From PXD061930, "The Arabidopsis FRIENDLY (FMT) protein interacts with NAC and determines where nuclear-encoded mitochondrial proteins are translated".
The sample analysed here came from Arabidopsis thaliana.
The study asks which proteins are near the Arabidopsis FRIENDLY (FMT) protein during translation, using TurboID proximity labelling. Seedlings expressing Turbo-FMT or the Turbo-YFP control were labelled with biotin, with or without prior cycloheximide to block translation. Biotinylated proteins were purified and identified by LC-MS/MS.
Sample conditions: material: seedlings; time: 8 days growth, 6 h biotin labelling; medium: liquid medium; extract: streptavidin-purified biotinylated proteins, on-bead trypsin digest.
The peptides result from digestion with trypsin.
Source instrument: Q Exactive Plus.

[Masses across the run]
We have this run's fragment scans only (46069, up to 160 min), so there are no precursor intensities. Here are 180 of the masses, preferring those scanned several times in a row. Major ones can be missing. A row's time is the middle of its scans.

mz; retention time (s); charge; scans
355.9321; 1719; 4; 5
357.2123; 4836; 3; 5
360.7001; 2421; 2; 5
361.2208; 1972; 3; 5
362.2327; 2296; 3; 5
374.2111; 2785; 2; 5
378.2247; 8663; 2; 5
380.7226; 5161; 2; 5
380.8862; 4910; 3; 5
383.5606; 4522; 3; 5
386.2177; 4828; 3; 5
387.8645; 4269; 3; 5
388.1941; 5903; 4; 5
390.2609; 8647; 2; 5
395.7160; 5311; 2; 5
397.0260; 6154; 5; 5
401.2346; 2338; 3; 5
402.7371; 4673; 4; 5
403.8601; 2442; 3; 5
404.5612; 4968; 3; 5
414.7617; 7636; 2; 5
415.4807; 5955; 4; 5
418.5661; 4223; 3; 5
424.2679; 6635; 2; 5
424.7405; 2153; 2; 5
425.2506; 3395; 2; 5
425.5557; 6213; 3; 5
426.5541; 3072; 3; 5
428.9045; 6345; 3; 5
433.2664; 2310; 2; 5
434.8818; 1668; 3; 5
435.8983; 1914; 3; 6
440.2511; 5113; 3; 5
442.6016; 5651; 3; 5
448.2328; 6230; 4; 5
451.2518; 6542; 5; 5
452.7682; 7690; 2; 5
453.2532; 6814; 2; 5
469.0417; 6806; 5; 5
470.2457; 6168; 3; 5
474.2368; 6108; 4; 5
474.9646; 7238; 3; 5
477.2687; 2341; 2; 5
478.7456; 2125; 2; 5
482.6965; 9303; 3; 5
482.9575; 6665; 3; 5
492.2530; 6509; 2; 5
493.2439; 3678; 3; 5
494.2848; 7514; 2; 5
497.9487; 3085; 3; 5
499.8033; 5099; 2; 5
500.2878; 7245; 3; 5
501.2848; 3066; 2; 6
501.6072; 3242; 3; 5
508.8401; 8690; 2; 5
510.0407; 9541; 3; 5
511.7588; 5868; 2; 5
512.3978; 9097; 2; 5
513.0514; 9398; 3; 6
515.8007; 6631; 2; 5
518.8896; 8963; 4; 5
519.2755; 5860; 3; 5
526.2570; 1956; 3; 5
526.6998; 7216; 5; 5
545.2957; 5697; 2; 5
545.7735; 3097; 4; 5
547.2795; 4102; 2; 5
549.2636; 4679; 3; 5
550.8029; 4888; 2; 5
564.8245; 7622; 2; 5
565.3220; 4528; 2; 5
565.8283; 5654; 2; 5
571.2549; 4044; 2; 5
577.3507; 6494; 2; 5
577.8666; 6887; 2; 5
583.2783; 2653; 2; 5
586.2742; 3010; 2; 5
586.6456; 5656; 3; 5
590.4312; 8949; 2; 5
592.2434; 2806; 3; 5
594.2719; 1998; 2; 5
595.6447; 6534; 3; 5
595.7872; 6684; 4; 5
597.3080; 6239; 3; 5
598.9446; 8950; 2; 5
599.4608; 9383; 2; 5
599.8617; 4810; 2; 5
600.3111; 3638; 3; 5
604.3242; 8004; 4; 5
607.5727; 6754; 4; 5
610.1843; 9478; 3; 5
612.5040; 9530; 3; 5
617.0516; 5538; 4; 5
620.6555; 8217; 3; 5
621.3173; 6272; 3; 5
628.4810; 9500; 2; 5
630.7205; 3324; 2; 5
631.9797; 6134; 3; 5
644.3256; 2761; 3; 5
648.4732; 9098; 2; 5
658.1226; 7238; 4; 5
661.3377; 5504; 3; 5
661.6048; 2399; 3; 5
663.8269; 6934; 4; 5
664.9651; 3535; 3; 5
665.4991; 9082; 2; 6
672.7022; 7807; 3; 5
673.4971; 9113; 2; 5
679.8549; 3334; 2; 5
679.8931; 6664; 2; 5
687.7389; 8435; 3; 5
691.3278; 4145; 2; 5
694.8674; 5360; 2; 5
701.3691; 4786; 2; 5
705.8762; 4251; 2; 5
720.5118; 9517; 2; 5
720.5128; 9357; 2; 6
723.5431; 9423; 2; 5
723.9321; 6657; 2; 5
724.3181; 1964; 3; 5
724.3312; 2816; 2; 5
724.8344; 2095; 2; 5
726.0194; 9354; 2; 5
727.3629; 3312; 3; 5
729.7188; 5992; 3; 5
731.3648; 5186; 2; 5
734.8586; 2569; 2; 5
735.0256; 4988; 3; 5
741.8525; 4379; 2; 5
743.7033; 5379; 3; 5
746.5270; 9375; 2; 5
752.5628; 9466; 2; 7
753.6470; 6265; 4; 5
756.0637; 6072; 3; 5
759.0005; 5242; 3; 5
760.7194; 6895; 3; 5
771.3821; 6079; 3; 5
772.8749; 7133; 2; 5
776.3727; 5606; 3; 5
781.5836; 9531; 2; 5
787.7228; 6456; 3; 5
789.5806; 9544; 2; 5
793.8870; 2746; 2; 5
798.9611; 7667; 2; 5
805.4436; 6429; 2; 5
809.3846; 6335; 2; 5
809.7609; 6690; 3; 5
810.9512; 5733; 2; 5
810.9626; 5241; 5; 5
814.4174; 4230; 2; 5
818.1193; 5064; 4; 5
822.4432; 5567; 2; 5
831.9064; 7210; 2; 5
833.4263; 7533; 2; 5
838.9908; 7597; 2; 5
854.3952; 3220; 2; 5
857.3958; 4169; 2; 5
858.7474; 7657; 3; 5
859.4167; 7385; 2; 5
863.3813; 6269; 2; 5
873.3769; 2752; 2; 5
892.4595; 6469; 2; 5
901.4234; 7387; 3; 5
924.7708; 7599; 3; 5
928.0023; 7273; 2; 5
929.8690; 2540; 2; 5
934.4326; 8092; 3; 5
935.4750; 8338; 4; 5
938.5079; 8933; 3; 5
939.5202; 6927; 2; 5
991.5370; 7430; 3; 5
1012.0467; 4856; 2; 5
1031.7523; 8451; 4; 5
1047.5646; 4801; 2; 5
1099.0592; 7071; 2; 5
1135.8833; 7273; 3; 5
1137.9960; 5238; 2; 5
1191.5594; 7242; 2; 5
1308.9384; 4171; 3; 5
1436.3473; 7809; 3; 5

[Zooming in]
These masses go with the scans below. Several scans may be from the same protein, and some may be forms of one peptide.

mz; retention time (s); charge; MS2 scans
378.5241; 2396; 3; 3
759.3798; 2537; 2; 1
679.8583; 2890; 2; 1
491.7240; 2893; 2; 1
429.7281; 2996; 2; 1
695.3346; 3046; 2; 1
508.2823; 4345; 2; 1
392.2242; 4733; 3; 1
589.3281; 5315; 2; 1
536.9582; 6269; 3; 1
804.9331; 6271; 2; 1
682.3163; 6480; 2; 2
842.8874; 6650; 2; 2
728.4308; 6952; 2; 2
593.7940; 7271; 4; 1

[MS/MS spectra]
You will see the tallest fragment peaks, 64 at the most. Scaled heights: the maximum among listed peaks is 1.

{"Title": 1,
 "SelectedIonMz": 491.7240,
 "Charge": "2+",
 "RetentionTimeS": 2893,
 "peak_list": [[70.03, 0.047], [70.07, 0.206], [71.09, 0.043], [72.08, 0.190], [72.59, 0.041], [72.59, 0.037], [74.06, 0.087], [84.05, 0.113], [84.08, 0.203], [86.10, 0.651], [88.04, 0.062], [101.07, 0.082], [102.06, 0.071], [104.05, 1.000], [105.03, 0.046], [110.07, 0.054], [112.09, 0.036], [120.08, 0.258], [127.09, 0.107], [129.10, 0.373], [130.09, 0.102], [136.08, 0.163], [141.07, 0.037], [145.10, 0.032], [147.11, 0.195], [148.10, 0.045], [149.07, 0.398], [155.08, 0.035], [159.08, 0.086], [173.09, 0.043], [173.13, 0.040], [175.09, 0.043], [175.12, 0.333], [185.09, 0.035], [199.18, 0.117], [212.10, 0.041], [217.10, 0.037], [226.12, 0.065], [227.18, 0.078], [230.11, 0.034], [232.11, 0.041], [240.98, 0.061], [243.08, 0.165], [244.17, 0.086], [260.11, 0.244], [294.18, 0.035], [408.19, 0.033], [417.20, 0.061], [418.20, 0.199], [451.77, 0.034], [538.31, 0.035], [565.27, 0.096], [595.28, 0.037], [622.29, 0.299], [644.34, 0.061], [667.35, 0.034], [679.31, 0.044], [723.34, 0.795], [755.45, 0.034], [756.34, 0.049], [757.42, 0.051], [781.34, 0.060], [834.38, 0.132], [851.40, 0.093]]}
Call: MQTGFGADR
ID confidence: 99%
Protein: Ribonuclease TUDOR 2 (TSN2, Q9FLT0)
Marked peaks: 74.06 is immonium T, 84.05 is immonium Q-NH3, 88.04 is immonium D, 101.07 is immonium Q, 104.05 is immonium M, 112.09 is immonium R-NH3, 120.08 is immonium F, 141.07 is int. TG-H2O, 159.08 is int. TG, 175.12 is y1+, 212.10 is int. QT-H2O, 230.11 is int. QT, 232.11 is a2+, 243.08 is b2-NH3+, 260.11 is b2+, 417.20 is y8-H2O++, 418.20 is y4+, 565.27 is y5+, 622.29 is y6+, 723.34 is y7+, 834.38 is y8-NH3+, 851.40 is y8+

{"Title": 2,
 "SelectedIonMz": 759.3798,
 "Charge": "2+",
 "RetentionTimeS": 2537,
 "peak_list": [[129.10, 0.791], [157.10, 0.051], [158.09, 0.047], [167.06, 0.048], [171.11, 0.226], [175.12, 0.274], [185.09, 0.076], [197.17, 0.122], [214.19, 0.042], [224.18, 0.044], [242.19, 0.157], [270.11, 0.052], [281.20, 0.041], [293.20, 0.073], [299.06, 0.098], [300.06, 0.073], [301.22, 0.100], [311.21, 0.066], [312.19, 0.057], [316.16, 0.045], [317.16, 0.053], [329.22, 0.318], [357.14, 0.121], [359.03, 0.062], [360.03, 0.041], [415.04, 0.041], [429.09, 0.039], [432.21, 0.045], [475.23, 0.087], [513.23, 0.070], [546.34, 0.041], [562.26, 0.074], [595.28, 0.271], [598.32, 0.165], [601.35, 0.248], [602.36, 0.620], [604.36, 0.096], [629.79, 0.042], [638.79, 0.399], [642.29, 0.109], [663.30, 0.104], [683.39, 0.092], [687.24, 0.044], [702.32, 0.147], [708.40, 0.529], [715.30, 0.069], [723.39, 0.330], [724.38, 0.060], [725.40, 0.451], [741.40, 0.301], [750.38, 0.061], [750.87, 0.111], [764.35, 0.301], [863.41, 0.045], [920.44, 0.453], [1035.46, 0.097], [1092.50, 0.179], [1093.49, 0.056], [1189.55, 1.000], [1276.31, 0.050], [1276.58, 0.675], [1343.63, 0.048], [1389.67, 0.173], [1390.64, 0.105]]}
Call: KISPGDGVTTSGAGDR
ID confidence: 99%
Protein: Ribonuclease TUDOR 2 (TSN2, Q9FLT0)
Marked peaks: 129.10 is int. GV-CO, 157.10 is int. GV, 158.09 is y1-NH3+, 175.12 is y1+, 185.09 is int. SP, 214.19 is a2+, 224.18 is b2-H2O+, 242.19 is b2+, 270.11 is int. PGD, 301.22 is a3+, 311.21 is b3-H2O+, 312.19 is b3-NH3+, 329.22 is b3+, 357.14 is int. SPGD, 432.21 is y9++, 475.23 is y5+, 562.26 is y6+, 595.28 is y13++, 598.32 is b6+, 629.79 is y14-H2O++, 638.79 is y14++, 663.30 is y7+, 750.38 is p-H2O++, 750.87 is p-NH3++, 764.35 is y8+, 863.41 is y9+, 920.44 is y10+, 1035.46 is y11+, 1092.50 is y12+, 1189.55 is y13+, 1276.58 is y14+, 1343.63 is b15+, 1389.67 is y15+

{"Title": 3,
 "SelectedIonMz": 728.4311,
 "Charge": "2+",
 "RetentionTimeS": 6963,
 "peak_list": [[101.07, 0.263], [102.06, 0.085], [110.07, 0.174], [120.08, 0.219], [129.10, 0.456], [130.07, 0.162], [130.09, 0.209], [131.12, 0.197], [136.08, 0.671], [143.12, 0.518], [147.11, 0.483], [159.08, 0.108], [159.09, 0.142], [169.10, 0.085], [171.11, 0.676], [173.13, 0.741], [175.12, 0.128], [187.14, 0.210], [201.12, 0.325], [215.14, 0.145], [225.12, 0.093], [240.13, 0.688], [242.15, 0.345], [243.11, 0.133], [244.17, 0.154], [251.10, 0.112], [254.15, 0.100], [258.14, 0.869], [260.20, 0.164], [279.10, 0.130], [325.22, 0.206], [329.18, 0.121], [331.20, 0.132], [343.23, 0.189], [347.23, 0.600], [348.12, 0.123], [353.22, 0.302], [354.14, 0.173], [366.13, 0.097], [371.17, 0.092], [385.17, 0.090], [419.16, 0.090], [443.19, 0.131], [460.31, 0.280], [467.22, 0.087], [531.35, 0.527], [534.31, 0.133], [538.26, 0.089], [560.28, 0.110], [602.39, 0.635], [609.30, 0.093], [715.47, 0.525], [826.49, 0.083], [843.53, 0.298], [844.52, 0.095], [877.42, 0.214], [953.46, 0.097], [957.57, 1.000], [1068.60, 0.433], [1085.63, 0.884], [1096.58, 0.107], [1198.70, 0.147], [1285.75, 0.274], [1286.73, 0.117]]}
Call: VASIQNQLAALSLK
ID confidence: 99%
Protein: Ribonuclease TUDOR 2 (TSN2, Q9FLT0)
Marked peaks: 101.07 is immonium Q, 129.10 is y1-H2O+, 130.09 is y1-NH3+, 143.12 is a2+, 147.11 is y1+, 159.08 is int. AS, 171.11 is b2+, 173.13 is int. SI-CO, 201.12 is int. SI, 240.13 is b3-H2O+, 242.15 is int. IQ, 243.11 is int. QN, 258.14 is b3+, 260.20 is y2+, 329.18 is int. SIQ, 347.23 is y3+, 353.22 is b4-H2O+, 371.17 is int. QNQ, 460.31 is y4+, 531.35 is y5+, 534.31 is y10-H2O++, 602.39 is y6+, 715.47 is y7+, 843.53 is y8+, 957.57 is y9+, 1068.60 is y10-NH3+, 1085.63 is y10+, 1285.75 is y12+

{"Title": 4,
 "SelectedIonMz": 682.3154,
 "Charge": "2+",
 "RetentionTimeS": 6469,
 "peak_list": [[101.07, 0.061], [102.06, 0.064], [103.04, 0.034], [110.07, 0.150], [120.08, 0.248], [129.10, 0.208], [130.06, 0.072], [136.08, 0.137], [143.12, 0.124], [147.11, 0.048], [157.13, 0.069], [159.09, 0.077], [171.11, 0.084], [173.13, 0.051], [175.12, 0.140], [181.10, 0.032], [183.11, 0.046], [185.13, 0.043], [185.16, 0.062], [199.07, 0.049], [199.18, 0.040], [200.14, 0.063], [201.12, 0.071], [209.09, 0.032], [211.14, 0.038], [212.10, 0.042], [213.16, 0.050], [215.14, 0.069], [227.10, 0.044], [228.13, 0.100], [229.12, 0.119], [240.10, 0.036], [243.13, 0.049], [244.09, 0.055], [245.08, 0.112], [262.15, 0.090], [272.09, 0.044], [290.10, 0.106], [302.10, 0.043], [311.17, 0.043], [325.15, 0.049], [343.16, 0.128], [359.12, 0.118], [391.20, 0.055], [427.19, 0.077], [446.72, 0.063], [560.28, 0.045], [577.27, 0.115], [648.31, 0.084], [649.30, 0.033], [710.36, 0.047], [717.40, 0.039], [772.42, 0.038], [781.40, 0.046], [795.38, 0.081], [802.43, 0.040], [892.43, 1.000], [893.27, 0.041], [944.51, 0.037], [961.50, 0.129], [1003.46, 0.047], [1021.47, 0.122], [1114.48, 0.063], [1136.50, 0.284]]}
Call: GGIDEPFAWESR
ID confidence: 99%
Protein: Ribonuclease TUDOR 2 (TSN2, Q9FLT0)
Marked peaks: 102.06 is immonium E, 120.08 is immonium F, 143.12 is int. GI-CO, 159.09 is immonium W, 171.11 is int. GI, 175.12 is y1+, 200.14 is a3+, 201.12 is int. ID-CO, 209.09 is int. EP-H2O, 227.10 is int. EP, 228.13 is b3+, 229.12 is int. ID, 245.08 is int. DE, 262.15 is y2+, 325.15 is b4-H2O+, 343.16 is b4+, 391.20 is y3+, 446.72 is y7++, 577.27 is y4+, 648.31 is y5+, 795.38 is y6+, 892.43 is y7+, 1003.46 is y8-H2O+, 1021.47 is y8+, 1136.50 is y9+

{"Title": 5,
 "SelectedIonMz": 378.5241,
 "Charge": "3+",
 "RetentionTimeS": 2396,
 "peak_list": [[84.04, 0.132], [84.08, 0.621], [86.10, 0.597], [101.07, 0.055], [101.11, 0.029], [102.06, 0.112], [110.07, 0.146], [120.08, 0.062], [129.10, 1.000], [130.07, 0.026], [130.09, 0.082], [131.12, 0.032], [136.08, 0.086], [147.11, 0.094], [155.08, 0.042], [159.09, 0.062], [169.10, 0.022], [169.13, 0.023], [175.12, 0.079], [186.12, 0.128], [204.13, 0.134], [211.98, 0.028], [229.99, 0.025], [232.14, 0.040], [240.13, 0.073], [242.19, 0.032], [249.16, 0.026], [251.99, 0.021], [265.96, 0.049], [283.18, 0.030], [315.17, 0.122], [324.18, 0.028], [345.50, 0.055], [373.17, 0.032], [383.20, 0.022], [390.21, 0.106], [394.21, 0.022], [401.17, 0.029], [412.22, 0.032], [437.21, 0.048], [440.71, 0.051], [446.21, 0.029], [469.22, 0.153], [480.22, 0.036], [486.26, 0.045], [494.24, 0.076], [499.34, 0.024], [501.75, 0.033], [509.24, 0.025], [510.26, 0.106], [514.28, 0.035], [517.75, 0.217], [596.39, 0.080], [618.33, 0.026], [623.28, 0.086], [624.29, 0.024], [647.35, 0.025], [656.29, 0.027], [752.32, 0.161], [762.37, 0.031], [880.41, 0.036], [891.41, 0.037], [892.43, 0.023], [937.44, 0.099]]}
Call: VPGKEEDFGR
ID confidence: 99%
Protein: Ribonuclease TUDOR 2 (TSN2, Q9FLT0)
Marked peaks: 84.04 is immonium E-H2O, 84.08 is immonium K-NH3, 101.11 is immonium K, 102.06 is immonium E, 120.08 is immonium F, 169.13 is a2+, 175.12 is y1+, 232.14 is y2+, 345.50 is y9+++, 440.71 is y7++, 469.22 is y8++, 480.22 is b9++, 494.24 is y4+, 509.24 is y9-NH3++, 517.75 is y9++, 623.28 is y5+, 752.32 is y6+, 880.41 is y7+, 937.44 is y8+
Further peaks fit a co-eluting peptide: LKEDEKWGK, 3+, precursor 378.20. Ions: 147.11 is y1+, 204.13 is y2+, 242.19 is b2+, 390.21 is y3+, 486.26 is b4+, 647.35 is y5+, 891.41 is y7+

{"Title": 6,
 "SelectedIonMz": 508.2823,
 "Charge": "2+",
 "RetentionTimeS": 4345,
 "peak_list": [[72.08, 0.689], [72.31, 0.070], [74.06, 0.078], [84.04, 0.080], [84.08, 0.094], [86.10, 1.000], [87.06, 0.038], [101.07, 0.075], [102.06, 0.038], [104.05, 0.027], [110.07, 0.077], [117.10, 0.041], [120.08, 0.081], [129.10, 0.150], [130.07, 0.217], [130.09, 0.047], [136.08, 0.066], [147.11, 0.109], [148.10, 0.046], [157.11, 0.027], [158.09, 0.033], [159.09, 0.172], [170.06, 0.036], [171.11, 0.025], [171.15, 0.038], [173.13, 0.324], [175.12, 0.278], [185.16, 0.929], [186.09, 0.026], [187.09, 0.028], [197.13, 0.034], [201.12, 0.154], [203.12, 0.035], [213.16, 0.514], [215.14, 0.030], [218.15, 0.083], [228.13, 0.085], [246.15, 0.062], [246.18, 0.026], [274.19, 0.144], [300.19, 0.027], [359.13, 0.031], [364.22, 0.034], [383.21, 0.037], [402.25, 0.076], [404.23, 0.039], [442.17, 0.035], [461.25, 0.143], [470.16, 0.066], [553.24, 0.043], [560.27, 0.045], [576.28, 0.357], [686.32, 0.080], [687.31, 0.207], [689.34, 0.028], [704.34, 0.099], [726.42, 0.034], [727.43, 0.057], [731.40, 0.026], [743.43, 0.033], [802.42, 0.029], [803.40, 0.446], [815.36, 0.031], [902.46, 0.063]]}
Call: LVVQN[Deamidated]GWAK
ID confidence: 99%
Protein: Ribonuclease TUDOR 2 (TSN2, Q9FLT0)
Marked peaks: 72.08 is immonium V, 84.04 is immonium Q-NH3, 84.08 is immonium K-NH3, 86.10 is immonium L/I, 101.07 is immonium Q, 129.10 is y1-H2O+, 130.09 is y1-NH3+, 147.11 is y1+, 159.09 is immonium W, 185.16 is a2+, 201.12 is y2-NH3+, 213.16 is b2+, 218.15 is y2+, 228.13 is int. VQ, 359.13 is int. N[Deamidated]GW, 404.23 is y3+, 461.25 is y4+, 576.28 is y5+, 687.31 is y6-NH3+, 704.34 is y6+, 803.40 is y7+

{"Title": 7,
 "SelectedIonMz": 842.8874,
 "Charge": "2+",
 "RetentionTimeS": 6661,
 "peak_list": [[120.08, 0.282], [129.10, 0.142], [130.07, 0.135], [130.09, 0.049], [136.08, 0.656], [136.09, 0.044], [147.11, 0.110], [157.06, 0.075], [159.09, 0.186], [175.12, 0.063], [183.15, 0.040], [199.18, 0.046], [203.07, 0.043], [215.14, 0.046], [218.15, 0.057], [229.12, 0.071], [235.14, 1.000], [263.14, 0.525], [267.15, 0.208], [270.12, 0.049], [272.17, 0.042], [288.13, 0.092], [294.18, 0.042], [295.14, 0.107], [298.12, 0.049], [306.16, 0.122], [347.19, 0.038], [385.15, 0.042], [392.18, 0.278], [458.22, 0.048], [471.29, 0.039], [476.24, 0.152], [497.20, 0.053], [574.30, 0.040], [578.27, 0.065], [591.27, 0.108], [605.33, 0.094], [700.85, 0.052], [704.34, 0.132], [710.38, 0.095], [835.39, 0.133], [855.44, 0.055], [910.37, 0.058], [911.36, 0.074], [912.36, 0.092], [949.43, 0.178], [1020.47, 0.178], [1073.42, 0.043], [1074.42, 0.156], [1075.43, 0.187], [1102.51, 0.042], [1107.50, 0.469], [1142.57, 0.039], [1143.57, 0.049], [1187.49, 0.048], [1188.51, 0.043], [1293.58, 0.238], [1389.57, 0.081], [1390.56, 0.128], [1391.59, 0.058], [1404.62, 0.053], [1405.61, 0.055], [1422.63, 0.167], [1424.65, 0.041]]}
Call: YVEWSANMLDEEAK
ID confidence: 90%
Protein: Ribonuclease TUDOR 2 (TSN2, Q9FLT0)
Marked peaks: 129.10 is y1-H2O+, 130.09 is y1-NH3+, 136.08 is immonium Y, 147.11 is y1+, 159.09 is immonium W, 218.15 is y2+, 229.12 is int. VE, 235.14 is a2+, 263.14 is b2+, 347.19 is y3+, 392.18 is b3+, 458.22 is y4-H2O+, 476.24 is y4+, 578.27 is b4+, 591.27 is y5+, 704.34 is y6+, 835.39 is y7+, 949.43 is y8+, 1020.47 is y9+, 1107.50 is y10+, 1293.58 is y11+, 1404.62 is y12-H2O+, 1422.63 is y12+

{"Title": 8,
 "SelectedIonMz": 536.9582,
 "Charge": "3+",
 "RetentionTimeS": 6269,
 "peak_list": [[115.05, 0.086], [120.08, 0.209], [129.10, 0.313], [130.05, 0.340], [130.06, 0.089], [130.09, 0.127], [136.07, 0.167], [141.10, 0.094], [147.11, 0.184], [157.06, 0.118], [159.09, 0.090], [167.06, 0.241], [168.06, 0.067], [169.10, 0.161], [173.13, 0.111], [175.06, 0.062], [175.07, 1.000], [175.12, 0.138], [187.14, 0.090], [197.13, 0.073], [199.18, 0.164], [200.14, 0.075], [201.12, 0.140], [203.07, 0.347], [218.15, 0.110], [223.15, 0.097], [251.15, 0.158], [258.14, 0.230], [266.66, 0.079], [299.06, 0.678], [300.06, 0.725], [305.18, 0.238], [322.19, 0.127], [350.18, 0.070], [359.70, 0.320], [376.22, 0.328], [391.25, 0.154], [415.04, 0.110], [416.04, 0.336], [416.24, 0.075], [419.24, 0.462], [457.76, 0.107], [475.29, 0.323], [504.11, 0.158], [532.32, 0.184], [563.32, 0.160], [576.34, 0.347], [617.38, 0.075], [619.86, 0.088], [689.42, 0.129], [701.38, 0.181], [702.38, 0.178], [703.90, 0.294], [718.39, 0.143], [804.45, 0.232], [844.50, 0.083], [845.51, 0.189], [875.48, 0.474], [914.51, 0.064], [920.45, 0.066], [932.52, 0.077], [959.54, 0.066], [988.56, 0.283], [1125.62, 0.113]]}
Call: DSPALHIADLTVASAK
ID confidence: 99%
Protein: Ribonuclease TUDOR 2 (TSN2, Q9FLT0)
Marked peaks: 129.10 is y1-H2O+, 130.09 is y1-NH3+, 147.11 is y1+, 175.07 is a2+, 200.14 is y2-H2O+, 201.12 is y2-NH3+, 203.07 is b2+, 218.15 is y2+, 258.14 is int. VAS, 305.18 is y3+, 322.19 is int. ALH, 376.22 is y4+, 419.24 is int. PALH, 475.29 is y5+, 532.32 is int. PALHI, 563.32 is y11++, 576.34 is y6+, 619.86 is y12++, 689.42 is y7+, 703.90 is y14++, 804.45 is y8+, 875.48 is y9+, 920.45 is b9+, 988.56 is y10+, 1125.62 is y11+

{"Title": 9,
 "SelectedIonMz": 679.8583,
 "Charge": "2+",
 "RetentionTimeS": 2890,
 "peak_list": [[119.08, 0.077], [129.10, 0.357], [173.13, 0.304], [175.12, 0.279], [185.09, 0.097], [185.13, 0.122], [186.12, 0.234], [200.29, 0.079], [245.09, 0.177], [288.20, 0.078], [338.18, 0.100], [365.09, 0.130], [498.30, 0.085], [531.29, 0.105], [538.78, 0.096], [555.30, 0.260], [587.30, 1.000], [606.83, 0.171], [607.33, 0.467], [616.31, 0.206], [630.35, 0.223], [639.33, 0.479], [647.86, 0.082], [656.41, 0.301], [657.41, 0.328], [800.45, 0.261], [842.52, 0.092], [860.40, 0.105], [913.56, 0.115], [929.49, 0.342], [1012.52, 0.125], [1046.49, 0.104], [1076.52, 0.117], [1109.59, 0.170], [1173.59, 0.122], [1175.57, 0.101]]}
Call: GKPM[Oxidation]EGIVEQVR
ID confidence: 99%
Protein: Ribonuclease TUDOR 2 (TSN2, Q9FLT0) (or a close relative)
Marked peaks: 175.12 is y1+, 186.12 is b2+, 531.29 is y4+, 538.78 is y9++, 555.30 is y10-CH4SO++, 587.30 is y10++, 630.35 is y5+, 800.45 is y7+, 929.49 is y8+, 1076.52 is y9+, 1109.59 is y10-CH4SO+, 1173.59 is y10+

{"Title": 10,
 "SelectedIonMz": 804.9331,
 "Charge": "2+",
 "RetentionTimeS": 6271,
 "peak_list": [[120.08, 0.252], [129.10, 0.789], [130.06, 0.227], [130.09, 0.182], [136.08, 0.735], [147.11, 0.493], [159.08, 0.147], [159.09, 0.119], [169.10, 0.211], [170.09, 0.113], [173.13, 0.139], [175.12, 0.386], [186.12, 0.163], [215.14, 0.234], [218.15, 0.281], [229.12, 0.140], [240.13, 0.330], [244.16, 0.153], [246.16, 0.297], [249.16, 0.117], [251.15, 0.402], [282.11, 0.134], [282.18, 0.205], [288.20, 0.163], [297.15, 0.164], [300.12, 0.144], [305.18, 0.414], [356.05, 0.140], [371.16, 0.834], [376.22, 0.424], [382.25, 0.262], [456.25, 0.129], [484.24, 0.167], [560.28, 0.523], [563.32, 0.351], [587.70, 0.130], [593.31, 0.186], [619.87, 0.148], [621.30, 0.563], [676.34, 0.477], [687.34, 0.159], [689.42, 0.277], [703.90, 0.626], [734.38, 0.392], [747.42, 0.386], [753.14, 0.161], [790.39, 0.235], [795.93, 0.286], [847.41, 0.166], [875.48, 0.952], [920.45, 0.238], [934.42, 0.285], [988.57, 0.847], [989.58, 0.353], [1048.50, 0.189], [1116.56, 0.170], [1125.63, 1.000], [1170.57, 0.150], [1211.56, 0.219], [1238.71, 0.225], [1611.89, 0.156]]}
Same neutral mass as scan 8, at another charge and at about the same time. Shared peaks include that scan's y4+, y7+, y9+, y10+, y11+, y11++, y12++ and y14++.
Call: DSPALHIADLTVASAK
ID confidence: 99%
Protein: Ribonuclease TUDOR 2 (TSN2, Q9FLT0)
Marked peaks: 129.10 is y1-H2O+, 130.09 is y1-NH3+, 147.11 is y1+, 159.08 is int. AS, 169.10 is int. PA, 215.14 is int. LT, 218.15 is y2+, 229.12 is int. DL, 251.15 is int. LH, 282.11 is b3-H2O+, 282.18 is int. PAL, 300.12 is b3+, 305.18 is y3+, 371.16 is b4+, 376.22 is y4+, 456.25 is a5+, 484.24 is b5+, 563.32 is y11++, 593.31 is a6+, 619.87 is y12++, 621.30 is b6+, 689.42 is y7+, 703.90 is y14++, 734.38 is b7+, 747.42 is y15++, 795.93 is p-H2O++, 875.48 is y9+, 920.45 is b9+, 988.57 is y10+, 1116.56 is b11-H2O+, 1125.63 is y11+, 1238.71 is y12+

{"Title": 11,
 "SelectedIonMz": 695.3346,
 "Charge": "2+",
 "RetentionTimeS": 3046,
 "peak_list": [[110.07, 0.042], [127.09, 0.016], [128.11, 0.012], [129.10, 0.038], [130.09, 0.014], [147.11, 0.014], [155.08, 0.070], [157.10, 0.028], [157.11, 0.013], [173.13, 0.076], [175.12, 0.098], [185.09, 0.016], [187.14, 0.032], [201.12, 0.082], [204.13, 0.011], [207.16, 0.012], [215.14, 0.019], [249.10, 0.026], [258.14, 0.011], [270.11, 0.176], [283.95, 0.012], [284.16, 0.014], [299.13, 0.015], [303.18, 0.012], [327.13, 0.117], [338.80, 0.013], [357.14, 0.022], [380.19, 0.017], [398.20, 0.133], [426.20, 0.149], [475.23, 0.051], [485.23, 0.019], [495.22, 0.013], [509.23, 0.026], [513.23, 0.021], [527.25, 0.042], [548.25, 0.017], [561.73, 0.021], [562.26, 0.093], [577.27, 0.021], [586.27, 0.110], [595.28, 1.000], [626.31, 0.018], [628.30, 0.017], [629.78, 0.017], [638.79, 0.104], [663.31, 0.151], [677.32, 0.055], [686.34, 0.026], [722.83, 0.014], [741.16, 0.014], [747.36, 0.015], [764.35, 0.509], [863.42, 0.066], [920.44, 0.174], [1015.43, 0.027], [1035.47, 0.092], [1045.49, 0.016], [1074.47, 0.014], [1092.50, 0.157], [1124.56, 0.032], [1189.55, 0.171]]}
Against scan 2, this peptide measures about 128.09 Da lighter. Shared peaks include that scan's y8+, y9+, y10+, y11+, y12+, y13+, y13++ and y14++. Moved by the same mass: scan 2's b3+ to 201.12 (b2+ here).
Call: ISPGDGVTTSGAGDR
ID confidence: 99%
Protein: Ribonuclease TUDOR 2 (TSN2, Q9FLT0)
Marked peaks: 127.09 is int. PG-CO, 129.10 is int. GV-CO, 155.08 is int. PG, 157.10 is int. GV, 157.11 is y1-H2O+, 173.13 is a2+, 175.12 is y1+, 185.09 is int. SP, 201.12 is b2+, 258.14 is int. GVT, 270.11 is int. PGD, 327.13 is int. PGDG, 357.14 is int. SPGD, 426.20 is int. PGDGV, 475.23 is y5+, 509.23 is b6-H2O+, 527.25 is b6+, 562.26 is y6+, 586.27 is y13-H2O++, 595.28 is y13++, 629.78 is y14-H2O++, 638.79 is y14++, 663.31 is y7+, 764.35 is y8+, 863.42 is y9+, 920.44 is y10+, 1035.47 is y11+, 1092.50 is y12+, 1189.55 is y13+

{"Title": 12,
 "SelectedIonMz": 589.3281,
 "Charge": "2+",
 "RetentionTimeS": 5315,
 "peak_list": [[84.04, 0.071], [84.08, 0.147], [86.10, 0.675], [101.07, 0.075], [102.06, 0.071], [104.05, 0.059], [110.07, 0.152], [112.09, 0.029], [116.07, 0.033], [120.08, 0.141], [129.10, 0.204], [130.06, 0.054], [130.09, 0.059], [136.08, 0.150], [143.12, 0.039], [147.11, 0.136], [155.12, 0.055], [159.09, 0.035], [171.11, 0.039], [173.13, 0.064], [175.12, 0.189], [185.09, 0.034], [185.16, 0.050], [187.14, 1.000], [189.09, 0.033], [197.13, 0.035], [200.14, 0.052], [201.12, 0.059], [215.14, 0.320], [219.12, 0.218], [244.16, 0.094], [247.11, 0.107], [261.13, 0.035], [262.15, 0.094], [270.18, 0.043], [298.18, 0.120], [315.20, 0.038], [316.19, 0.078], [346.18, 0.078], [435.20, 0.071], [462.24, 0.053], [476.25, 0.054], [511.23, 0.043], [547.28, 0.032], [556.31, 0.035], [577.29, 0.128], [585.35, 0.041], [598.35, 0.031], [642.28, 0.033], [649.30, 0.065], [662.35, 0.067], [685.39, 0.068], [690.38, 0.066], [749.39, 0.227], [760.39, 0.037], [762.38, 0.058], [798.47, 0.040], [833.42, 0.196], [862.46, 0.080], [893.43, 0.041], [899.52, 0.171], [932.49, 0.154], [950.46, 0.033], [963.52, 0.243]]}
Call: TITLSSLM[Oxidation]APK
ID confidence: 99%
Protein: Ribonuclease TUDOR 2 (TSN2, Q9FLT0)
Marked peaks: 84.08 is immonium K-NH3, 86.10 is immonium L/I, 104.05 is immonium M, 129.10 is y1-H2O+, 130.09 is y1-NH3+, 147.11 is y1+, 173.13 is int. LS-CO, 187.14 is a2+, 197.13 is b2-H2O+, 201.12 is int. LS, 215.14 is b2+, 244.16 is y2+, 261.13 is int. LM[Oxidation], 298.18 is b3-H2O+, 315.20 is y3+, 316.19 is b3+, 462.24 is y4+, 598.35 is y6-CH4SO+, 662.35 is y6+, 685.39 is y7-CH4SO+, 749.39 is y7+, 798.47 is y8-CH4SO+, 899.52 is y9-CH4SO+, 963.52 is y9+
Further peaks fit a co-eluting peptide: M[Oxidation]VVALVDMER, 2+, precursor 589.80. Ions: 175.12 is y1+, 247.11 is b2+, 346.18 is b3+, 435.20 is y3+, 649.30 is y5+, 762.38 is y6+, 833.42 is y7+, 932.49 is y8+

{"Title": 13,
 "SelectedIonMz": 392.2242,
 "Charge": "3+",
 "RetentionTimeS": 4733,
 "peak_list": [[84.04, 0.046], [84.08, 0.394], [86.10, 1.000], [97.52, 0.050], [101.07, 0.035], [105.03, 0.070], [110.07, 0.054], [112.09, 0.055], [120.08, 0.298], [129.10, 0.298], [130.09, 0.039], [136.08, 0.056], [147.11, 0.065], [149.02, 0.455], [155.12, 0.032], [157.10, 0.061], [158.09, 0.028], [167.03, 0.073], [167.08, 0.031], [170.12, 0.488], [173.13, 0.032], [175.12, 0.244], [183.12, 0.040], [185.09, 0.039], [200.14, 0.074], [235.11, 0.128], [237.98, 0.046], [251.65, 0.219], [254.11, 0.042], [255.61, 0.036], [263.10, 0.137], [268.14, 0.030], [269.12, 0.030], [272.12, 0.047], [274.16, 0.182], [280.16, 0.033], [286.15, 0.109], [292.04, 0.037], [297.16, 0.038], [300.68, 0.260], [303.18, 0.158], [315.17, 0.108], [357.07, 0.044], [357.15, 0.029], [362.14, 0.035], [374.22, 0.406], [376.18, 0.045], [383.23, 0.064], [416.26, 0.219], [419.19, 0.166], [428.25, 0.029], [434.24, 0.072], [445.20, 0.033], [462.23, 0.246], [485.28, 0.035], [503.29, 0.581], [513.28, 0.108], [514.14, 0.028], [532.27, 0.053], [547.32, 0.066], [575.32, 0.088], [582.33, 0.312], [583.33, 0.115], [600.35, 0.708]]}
Call: AKDFLPSLQR
ID confidence: 99%
Protein: Ribonuclease TUDOR 2 (TSN2, Q9FLT0) (or a close relative)
Marked peaks: 84.04 is immonium Q-NH3, 84.08 is immonium K-NH3, 86.10 is immonium L/I, 101.07 is immonium Q, 112.09 is immonium R-NH3, 120.08 is immonium F, 157.10 is int. PS-CO, 158.09 is y1-NH3+, 167.08 is int. PS-H2O, 175.12 is y1+, 185.09 is int. PS, 200.14 is b2+, 235.11 is int. DF-CO, 263.10 is int. DF, 286.15 is y2-NH3+, 297.16 is b3-H2O+, 300.68 is y5++, 303.18 is y2+, 315.17 is b3+, 376.18 is int. DFL, 416.26 is y3+, 434.24 is a4+, 445.20 is b4-NH3+, 462.23 is b4+, 485.28 is y4-H2O+, 503.29 is y4+, 547.32 is a5+, 575.32 is b5+, 582.33 is y5-H2O+, 600.35 is y5+

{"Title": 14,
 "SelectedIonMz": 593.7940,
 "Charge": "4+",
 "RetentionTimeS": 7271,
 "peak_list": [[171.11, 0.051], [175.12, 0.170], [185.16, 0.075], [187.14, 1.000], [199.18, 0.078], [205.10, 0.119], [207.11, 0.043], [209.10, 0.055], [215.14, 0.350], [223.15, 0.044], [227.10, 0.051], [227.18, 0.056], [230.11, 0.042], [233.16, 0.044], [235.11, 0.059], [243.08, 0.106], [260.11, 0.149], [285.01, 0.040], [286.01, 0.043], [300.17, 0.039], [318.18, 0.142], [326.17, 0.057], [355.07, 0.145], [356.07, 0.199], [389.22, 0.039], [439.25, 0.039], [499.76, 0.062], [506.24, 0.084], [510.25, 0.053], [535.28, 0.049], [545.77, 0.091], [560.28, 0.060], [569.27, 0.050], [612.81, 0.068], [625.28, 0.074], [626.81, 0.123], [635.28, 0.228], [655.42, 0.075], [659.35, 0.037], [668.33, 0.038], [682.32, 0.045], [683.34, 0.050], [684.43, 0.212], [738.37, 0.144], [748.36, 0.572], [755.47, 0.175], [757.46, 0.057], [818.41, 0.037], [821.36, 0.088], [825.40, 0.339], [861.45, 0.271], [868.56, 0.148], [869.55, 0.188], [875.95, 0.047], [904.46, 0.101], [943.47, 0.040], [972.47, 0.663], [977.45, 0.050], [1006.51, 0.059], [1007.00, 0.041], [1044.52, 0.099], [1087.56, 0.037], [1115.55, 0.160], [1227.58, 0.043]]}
Call: MQTGFGADRIPEAHILEMAER
ID confidence: 99%
Protein: Ribonuclease TUDOR 2 (TSN2, Q9FLT0)
Marked peaks: 175.12 is y1+, 243.08 is b2-NH3+, 260.11 is b2+, 499.76 is y8++, 506.24 is y4+, 535.28 is y9++, 635.28 is y5+, 748.36 is y6+, 861.45 is y7+, 875.95 is y15++, 904.46 is y16++, 1006.51 is y18++
Further peaks fit a co-eluting peptide: TLFSLDSFEK, 2+, precursor 593.80. Ions: 215.14 is b2+, 510.25 is y4+, 625.28 is y5+, 738.37 is y6+, 825.40 is y7+, 972.47 is y8+

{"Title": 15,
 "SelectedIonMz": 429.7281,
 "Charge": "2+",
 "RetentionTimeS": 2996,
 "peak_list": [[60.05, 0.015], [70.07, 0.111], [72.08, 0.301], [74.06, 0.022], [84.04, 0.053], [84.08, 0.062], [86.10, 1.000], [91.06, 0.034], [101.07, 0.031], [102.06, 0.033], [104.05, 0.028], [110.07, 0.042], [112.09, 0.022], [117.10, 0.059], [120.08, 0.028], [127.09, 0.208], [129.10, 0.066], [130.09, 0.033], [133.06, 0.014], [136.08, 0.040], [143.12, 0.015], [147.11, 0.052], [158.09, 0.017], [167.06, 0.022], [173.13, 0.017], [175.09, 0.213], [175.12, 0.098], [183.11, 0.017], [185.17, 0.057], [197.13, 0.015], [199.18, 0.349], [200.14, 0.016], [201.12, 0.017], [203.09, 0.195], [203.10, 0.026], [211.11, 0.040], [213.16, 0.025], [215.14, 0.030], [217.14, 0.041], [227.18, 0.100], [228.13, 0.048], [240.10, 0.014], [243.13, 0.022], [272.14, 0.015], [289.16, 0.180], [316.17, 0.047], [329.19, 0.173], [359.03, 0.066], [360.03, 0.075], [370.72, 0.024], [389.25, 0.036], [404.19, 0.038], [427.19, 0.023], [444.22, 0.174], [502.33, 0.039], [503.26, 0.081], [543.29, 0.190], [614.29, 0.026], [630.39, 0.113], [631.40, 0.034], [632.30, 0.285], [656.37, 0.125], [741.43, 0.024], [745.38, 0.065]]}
Call: AMIVN[Deamidated]GPR
ID confidence: 99%
Protein: Ribonuclease TUDOR 2 (TSN2, Q9FLT0)
Marked peaks: 70.07 is immonium P, 72.08 is immonium V, 86.10 is immonium L/I, 104.05 is immonium M, 112.09 is immonium R-NH3, 158.09 is y1-NH3+, 175.09 is a2+, 175.12 is y1+, 185.17 is int. IV-CO, 203.09 is b2+, 213.16 is int. IV, 316.17 is b3+, 329.19 is y3+, 427.19 is y4-NH3+, 444.22 is y4+, 543.29 is y5+, 656.37 is y6+

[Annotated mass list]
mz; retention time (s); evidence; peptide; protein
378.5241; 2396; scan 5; VPGKEEDFGR; TSN2
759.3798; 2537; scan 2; KISPGDGVTTSGAGDR; TSN2
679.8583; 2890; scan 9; GKPM[Oxidation]EGIVEQVR; TSN2 (or a close relative)
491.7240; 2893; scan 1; MQTGFGADR; TSN2
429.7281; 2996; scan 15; AMIVN[Deamidated]GPR; TSN2
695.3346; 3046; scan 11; ISPGDGVTTSGAGDR; TSN2
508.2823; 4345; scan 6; LVVQN[Deamidated]GWAK; TSN2
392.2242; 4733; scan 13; AKDFLPSLQR; TSN2 (or a close relative)
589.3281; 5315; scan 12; TITLSSLM[Oxidation]APK; TSN2
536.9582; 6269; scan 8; DSPALHIADLTVASAK; TSN2
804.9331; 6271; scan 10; DSPALHIADLTVASAK; TSN2
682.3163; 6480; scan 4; GGIDEPFAWESR; TSN2
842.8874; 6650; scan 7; YVEWSANMLDEEAK; TSN2
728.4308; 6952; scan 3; VASIQNQLAALSLK; TSN2
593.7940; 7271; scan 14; MQTGFGADRIPEAHILEMAER; TSN2

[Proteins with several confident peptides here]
- Scans 1, 2, 3, 4, 5, 6, 7, 8, 9, 10, 11, 12, 13, 14 and 15: 14 peptides of Ribonuclease TUDOR 2 (TSN2, Q9FLT0). These scans cover residues 42-52, 57-68, 109-117, 187-198, 335-348, 463-478, 554-569, 571-580, 679-699, 756-769, 798-805 and 857-866 of its 985 residues. 2 of the peptides could also come from a close relative.